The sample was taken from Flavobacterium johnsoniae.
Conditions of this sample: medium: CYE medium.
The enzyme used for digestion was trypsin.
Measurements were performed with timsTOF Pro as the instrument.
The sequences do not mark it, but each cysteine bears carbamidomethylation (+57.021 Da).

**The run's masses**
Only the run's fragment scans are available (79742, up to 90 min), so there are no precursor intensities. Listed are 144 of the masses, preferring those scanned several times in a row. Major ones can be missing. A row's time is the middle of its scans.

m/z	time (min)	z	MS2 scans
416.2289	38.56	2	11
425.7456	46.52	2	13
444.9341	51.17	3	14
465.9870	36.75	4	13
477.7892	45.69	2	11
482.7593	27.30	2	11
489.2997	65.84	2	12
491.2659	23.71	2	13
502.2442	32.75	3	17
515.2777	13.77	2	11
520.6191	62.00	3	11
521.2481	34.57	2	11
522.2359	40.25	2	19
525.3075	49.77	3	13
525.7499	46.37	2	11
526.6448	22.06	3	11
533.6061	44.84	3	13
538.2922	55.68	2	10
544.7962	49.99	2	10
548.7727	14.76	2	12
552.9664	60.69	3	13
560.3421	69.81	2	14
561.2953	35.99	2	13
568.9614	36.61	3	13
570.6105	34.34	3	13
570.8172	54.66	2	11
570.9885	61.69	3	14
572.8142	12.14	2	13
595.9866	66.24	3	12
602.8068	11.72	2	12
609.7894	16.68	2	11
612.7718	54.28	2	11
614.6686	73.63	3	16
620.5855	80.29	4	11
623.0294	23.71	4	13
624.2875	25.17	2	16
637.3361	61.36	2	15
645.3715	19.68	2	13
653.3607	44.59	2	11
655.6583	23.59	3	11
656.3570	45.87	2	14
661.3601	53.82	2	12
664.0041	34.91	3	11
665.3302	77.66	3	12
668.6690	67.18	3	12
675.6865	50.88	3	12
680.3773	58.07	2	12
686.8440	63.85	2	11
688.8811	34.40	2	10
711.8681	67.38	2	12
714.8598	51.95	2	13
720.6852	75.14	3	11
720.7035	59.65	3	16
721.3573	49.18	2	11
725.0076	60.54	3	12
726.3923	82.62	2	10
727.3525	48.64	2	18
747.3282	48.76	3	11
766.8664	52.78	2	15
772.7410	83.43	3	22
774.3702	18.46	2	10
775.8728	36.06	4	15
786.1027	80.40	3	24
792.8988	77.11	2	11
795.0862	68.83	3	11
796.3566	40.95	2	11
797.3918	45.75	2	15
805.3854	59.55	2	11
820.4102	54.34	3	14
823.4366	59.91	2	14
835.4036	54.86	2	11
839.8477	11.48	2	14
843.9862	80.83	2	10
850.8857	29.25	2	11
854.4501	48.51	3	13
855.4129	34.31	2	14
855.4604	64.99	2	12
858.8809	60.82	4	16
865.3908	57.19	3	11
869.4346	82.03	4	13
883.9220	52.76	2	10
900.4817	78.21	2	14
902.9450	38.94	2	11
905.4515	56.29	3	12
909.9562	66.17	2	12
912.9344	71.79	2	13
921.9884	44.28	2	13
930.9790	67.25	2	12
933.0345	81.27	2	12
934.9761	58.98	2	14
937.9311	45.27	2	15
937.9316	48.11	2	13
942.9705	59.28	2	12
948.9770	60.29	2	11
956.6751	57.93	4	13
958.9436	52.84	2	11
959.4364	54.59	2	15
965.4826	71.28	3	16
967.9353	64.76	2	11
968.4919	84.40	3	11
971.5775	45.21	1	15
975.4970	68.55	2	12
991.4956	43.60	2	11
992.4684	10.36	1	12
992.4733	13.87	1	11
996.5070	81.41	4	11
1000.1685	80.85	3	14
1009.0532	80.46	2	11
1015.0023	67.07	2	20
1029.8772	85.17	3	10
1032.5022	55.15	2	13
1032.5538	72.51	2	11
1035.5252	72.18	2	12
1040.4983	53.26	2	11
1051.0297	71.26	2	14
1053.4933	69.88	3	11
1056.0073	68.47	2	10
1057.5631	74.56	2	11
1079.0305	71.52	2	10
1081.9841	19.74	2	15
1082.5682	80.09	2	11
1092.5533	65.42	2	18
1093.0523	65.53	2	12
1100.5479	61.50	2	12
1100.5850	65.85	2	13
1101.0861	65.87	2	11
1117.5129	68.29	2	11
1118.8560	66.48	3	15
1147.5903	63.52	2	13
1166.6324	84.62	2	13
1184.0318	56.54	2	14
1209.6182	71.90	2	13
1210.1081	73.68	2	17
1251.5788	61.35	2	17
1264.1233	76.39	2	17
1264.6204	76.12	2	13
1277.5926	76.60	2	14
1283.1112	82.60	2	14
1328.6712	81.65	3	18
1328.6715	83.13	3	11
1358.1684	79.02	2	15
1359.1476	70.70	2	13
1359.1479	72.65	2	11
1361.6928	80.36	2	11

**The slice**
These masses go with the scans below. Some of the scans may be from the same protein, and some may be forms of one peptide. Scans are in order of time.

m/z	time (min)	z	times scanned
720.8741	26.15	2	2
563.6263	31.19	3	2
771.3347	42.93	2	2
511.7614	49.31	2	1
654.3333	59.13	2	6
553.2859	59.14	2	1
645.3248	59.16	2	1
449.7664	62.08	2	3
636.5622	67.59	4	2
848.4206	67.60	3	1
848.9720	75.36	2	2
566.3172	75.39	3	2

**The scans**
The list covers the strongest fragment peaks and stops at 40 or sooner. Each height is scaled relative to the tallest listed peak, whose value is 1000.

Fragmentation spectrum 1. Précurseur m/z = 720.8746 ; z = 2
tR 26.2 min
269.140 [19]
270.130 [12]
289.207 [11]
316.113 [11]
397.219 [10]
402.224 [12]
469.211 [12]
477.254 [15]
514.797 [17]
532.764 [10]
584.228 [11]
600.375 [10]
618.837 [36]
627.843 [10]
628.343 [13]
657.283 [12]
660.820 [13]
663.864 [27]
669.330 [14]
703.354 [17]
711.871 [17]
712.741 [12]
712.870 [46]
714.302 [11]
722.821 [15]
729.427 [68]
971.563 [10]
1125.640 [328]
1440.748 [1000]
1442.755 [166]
Annotated peaks:
m/z 316.113: b3+
m/z 397.219: internal PGNK
m/z 514.797: y9++
m/z 584.228: b6+
m/z 600.375: y5+
m/z 618.837: y11-H2O++
m/z 627.843: y11++
m/z 628.343: y11++ isotope
m/z 711.871: p-H2O++
m/z 729.427: y6+
m/z 971.563: y8+
m/z 1125.640: y10+
m/z 1440.748: p+
Call: DAEPGNKEVNVLR (near certain, 99%)

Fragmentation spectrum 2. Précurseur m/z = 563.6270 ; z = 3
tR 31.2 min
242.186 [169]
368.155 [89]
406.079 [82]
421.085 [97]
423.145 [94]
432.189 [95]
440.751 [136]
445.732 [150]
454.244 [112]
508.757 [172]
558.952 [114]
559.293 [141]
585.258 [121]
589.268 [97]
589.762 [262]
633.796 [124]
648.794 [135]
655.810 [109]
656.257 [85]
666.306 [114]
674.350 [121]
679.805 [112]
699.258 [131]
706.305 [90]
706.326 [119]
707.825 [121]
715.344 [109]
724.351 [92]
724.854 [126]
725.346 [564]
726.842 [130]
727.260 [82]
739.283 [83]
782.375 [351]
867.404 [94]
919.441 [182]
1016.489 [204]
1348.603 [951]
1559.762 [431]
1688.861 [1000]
Annotated peaks:
m/z 242.186: b2+
m/z 432.189: internal VTAC
m/z 445.732: b8-NH3++
m/z 454.244: b8++
m/z 508.757: y8++
m/z 655.810: b11-H2O++
m/z 656.257: internal PHCFN
m/z 666.306: y11-NH3++
m/z 706.326: b12-H2O++
m/z 715.344: b12++
m/z 724.351: y12++
m/z 724.854: y12++ isotope
m/z 782.375: y6+
m/z 919.441: y7+
m/z 1016.489: y8+
m/z 1348.603: y11+
m/z 1688.861: p+
Call: KIVTACPHCFNTLK (very likely, 90%)

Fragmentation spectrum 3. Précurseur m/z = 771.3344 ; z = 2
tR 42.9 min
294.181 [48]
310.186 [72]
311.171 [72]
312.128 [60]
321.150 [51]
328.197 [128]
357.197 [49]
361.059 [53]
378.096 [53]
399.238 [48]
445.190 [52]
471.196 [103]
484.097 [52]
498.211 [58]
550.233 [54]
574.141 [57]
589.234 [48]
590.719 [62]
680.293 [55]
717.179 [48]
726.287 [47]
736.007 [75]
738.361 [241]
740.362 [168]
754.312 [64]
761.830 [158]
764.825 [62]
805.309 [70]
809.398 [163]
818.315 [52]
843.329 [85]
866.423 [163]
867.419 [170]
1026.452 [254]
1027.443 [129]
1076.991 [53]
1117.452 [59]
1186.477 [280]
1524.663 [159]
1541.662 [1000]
Annotated peaks:
m/z 294.181: y2+
m/z 445.190: internal NGLC
m/z 498.211: b5-H2O+
m/z 738.361: y7+
m/z 809.398: y8+
m/z 843.329: b9-H2O+
m/z 866.423: y9+
m/z 867.419: y9+ isotope
m/z 1026.452: y10+
m/z 1117.452: b12+
m/z 1186.477: y11+
m/z 1541.662: p+
Call: ANGLCCGAGGAQMFK (near certain, 99%)

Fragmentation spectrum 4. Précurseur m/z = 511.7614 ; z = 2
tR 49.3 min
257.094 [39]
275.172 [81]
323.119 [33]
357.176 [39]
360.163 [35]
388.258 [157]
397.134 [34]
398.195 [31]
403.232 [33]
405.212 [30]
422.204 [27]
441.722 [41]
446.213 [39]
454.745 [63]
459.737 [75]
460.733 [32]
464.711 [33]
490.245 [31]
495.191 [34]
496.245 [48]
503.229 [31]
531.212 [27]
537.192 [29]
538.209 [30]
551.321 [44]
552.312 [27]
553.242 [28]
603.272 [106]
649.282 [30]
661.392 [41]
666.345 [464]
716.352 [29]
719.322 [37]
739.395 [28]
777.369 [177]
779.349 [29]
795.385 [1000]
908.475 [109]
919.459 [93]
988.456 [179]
Annotated peaks:
m/z 275.172: y3+
m/z 357.176: b3+
m/z 388.258: y4+
m/z 398.195: y7++
m/z 405.212: internal YLGA
m/z 454.745: y8++
m/z 551.321: y5+
m/z 666.345: y6+
m/z 777.369: y7-H2O+
m/z 795.385: y7+
m/z 908.475: y8+
Call: NLEDYLGAK (near certain, 99%)

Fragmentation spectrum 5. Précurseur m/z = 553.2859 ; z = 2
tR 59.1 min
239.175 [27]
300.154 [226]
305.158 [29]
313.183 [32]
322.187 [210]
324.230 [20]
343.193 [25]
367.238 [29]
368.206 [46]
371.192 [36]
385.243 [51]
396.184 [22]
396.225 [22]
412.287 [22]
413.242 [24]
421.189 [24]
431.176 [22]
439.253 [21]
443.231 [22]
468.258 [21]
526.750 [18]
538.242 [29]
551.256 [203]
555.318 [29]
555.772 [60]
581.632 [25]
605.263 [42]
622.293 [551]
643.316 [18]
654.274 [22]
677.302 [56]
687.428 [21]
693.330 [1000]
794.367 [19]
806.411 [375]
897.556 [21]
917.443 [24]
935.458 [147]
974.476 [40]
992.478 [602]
Annotated peaks:
m/z 300.154: b3+
m/z 305.158: y2-NH3+
m/z 322.187: y2+
m/z 371.192: internal GEIA
m/z 385.243: a4+
m/z 413.242: b4+
m/z 551.256: y4+
m/z 555.318: b6+
m/z 605.263: y5-NH3+
m/z 622.293: y5+
m/z 693.330: y6+
m/z 806.411: y7+
m/z 917.443: y8-H2O+
m/z 935.458: y8+
m/z 974.476: y9-H2O+
m/z 992.478: y9+
Call: IGEIAANDFR (near certain, 99%)

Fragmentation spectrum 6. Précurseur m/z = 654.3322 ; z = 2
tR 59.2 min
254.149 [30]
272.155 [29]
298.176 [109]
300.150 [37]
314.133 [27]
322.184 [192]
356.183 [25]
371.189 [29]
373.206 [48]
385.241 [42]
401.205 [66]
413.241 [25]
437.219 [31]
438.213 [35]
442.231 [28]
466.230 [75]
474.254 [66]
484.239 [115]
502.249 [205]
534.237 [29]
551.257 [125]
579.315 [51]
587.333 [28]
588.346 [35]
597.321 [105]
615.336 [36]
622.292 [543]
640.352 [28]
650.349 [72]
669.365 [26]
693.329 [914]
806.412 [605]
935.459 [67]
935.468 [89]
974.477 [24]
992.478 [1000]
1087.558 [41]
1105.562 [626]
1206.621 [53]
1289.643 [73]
Against scan 5, the neutral mass is about 202.09 Da heavier. Recurring here: scan 5's y2+, y4+, y5+, y6+, y7+, y8+ and y9+. Shifted by that mass: scan 5's b3+ to 502.249 (b5+ here), b4+ to 615.336 (b6+ here).
Annotated peaks:
m/z 298.176: b3-H2O+
m/z 322.184: y2+
m/z 371.189: internal GEIA
m/z 373.206: b4+
m/z 401.205: internal TIGE
m/z 413.241: internal IGEI
m/z 437.219: y3+
m/z 474.254: a5+
m/z 484.239: b5-H2O+
m/z 502.249: b5+
m/z 534.237: y4-NH3+
m/z 551.257: y4+
m/z 597.321: b6-H2O+
m/z 615.336: b6+
m/z 622.292: y5+
m/z 693.329: y6+
m/z 806.412: y7+
m/z 935.459: y8+
m/z 974.477: y9-H2O+
m/z 992.478: y9+
m/z 1087.558: y10-H2O+
m/z 1105.562: y10+
m/z 1206.621: y11+
Call: TTIGEIAANDFR (near certain, 99%)

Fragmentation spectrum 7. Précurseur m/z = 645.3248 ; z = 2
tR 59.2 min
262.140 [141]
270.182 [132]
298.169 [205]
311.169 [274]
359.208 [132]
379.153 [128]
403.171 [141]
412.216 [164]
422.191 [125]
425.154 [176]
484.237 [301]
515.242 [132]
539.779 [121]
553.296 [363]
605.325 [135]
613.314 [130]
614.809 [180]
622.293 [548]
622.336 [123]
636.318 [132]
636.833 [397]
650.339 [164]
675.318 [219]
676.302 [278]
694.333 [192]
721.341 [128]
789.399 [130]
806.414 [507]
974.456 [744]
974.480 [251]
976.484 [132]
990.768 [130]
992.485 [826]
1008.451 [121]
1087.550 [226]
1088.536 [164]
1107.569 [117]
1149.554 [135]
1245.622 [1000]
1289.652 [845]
Annotated peaks: none made
Call: no peptide assigned

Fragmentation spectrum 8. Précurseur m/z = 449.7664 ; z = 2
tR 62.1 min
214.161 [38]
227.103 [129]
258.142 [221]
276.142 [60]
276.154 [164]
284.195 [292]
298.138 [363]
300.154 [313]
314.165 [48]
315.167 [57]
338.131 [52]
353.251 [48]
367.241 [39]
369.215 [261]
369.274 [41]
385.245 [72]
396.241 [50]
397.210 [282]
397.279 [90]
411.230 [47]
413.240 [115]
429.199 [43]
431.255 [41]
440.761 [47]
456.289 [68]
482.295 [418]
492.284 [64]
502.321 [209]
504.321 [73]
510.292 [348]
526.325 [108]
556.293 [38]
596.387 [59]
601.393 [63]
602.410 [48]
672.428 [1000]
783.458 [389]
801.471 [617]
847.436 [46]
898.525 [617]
Annotated peaks:
m/z 227.103: b2+
m/z 258.142: y2-H2O+
m/z 276.154: y2+
m/z 284.195: internal AVL
m/z 298.138: b3+
m/z 300.154: internal EAV
m/z 369.215: a4+
m/z 397.210: b4+
m/z 397.279: internal AVLI
m/z 413.240: internal EAVL
m/z 440.761: p-H2O++
m/z 482.295: a5+
m/z 492.284: b5-H2O+
m/z 502.321: y4+
m/z 510.292: b5+
m/z 601.393: y5+
m/z 672.428: y6+
m/z 783.458: y7-H2O+
m/z 801.471: y7+
m/z 898.525: p+
Call: PEAVLIEK (near certain, 99%)

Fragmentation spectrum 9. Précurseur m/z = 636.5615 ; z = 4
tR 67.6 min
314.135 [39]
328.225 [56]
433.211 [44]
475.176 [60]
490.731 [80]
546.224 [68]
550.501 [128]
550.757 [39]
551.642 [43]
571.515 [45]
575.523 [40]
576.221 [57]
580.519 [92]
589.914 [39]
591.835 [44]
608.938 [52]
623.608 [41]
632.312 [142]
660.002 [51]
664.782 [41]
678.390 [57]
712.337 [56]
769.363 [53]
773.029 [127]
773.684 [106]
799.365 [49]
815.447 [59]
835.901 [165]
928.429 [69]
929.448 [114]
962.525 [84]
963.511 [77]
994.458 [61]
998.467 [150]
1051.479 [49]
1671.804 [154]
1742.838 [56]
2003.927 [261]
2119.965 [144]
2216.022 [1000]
Annotated peaks:
m/z 314.135: internal TPD
m/z 328.225: b3+
m/z 632.312: p-NH3++++
m/z 678.390: y5+
m/z 773.029: y19+++
m/z 815.447: y6+
m/z 835.901: y13++
m/z 962.525: y7+
m/z 1051.479: y17-NH3++
m/z 2003.927: y16+
m/z 2216.022: y18+
Call: IITPDFDANENDHVFHQYVLR (very likely, 90%)

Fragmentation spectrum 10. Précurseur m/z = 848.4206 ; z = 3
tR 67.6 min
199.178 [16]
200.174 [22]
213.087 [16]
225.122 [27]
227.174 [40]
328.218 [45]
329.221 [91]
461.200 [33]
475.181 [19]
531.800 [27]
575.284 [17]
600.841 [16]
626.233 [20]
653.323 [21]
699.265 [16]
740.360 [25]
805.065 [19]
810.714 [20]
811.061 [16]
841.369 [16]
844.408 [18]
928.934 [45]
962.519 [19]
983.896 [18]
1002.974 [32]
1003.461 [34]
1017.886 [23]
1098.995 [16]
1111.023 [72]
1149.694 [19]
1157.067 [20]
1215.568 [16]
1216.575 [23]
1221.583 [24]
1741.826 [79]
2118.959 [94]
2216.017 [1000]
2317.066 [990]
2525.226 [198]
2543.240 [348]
Same neutral mass as scan 9, at another charge and at about the same time. Recurring here: that scan's b3+, y7+ and y18+.
Annotated peaks:
m/z 199.178: a2+
m/z 213.087: internal PD
m/z 227.174: b2+
m/z 328.218: b3+
m/z 461.200: internal TPDF
m/z 475.181: internal PDFD
m/z 810.714: y20+++
m/z 928.934: y15++
m/z 962.519: y7+
m/z 1215.568: y20++
m/z 1741.826: y14+
m/z 2118.959: y17+
m/z 2216.017: y18+
m/z 2317.066: y19+
Call: IITPDFDANENDHVFHQYVLR (very likely, 90%)

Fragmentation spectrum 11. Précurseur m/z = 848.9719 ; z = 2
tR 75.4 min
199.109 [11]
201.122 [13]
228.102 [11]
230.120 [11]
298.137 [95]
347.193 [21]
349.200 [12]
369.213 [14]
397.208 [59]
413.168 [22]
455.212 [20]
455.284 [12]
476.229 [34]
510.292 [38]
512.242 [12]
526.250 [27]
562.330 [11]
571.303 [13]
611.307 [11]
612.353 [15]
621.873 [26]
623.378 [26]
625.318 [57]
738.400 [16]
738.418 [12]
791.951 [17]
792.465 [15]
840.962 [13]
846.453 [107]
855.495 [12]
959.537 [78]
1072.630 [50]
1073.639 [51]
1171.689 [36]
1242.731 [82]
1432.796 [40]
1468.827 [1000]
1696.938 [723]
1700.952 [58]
Annotated peaks:
m/z 201.122: a2+
m/z 298.137: internal PEA
m/z 347.193: y3+
m/z 397.208: internal PEAV
m/z 455.212: b4+
m/z 455.284: internal VLIE
m/z 476.229: y4+
m/z 510.292: internal PEAVL
m/z 526.250: b5+
m/z 571.303: y5-H2O+
m/z 621.873: y11++
m/z 623.378: internal PEAVLI
m/z 625.318: b6+
m/z 738.400: b7+
m/z 846.453: y7+
m/z 959.537: y8+
m/z 1072.630: y9+
m/z 1073.639: y9+ isotope
m/z 1171.689: y10+
m/z 1242.731: y11+
m/z 1468.827: y13+
m/z 1696.938: p+
Call: DIPEAVLIEKLEEAK (near certain, 99%)

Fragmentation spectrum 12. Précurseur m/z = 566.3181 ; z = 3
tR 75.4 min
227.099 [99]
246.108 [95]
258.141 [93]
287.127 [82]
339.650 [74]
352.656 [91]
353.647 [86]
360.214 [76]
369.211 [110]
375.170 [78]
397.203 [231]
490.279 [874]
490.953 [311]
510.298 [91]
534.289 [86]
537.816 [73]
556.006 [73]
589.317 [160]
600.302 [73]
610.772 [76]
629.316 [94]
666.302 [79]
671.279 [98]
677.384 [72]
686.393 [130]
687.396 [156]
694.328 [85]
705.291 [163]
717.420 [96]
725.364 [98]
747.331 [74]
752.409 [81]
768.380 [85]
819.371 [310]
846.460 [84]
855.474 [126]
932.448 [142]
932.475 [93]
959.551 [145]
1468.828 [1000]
Same neutral mass as scan 11, at another charge and at about the same time. Recurring here: scan 11's y7+, y8+ and y13+.
Annotated peaks:
m/z 490.279: y13+++
m/z 510.298: internal PEAVL
m/z 589.317: y5+
m/z 677.384: y12-H2O++
m/z 686.393: y12++
m/z 717.420: y6+
m/z 846.460: y7+
m/z 959.551: y8+
m/z 1468.828: y13+
Call: DIPEAVLIEKLEEAK (very likely, 90%)

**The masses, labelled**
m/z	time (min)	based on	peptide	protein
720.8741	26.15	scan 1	DAEPGNKEVNVLR	CoB--CoM heterodisulfide reductase (A0A1J7BLU2)
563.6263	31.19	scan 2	KIVTACPHCFNTLK	CoB--CoM heterodisulfide reductase (A0A1J7BLU2)
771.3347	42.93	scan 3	ANGLCCGAGGAQMFK	CoB--CoM heterodisulfide reductase (A0A1J7BLU2)
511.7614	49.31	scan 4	NLEDYLGAK	dTDP-4-amino-4,6-dideoxygalactose transaminase (A0A1M5FZG8)
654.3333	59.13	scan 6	TTIGEIAANDFR	Regulator of cell morphogenesis and NO signaling (A0A1M6ZMF3)
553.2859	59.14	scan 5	IGEIAANDFR	Regulator of cell morphogenesis and NO signaling (A0A1M6ZMF3)
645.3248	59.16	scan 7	no label	-
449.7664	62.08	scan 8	PEAVLIEK	Regulator of cell morphogenesis and NO signaling (A0A1M6ZMF3)
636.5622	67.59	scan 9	IITPDFDANENDHVFHQYVLR	dTDP-4-amino-4,6-dideoxygalactose transaminase (A0A1M5FZG8)
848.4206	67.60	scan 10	IITPDFDANENDHVFHQYVLR	dTDP-4-amino-4,6-dideoxygalactose transaminase (A0A1M5FZG8)
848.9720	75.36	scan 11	DIPEAVLIEKLEEAK	Regulator of cell morphogenesis and NO signaling (A0A1M6ZMF3)
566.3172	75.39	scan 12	DIPEAVLIEKLEEAK	Regulator of cell morphogenesis and NO signaling (A0A1M6ZMF3)

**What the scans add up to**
- Scans 1, 2 and 3: 3 peptides of CoB--CoM heterodisulfide reductase (BKM63_22095, A0A1J7BLU2). These scans cover residues 95-108 and 185-212 of its 263 residues.
- Scans 4, 9 and 10: 2 peptides of dTDP-4-amino-4,6-dideoxygalactose transaminase (SAMN05444388_101182, A0A1M5FZG8). These scans cover residues 45-53 and 276-296 of its 377 residues.
- Scans 5, 6, 8, 11 and 12: 4 peptides of Regulator of cell morphogenesis and NO signaling (SAMN05444388_11232, A0A1M6ZMF3). These scans cover residues 7-18 and 46-60 of its 243 residues.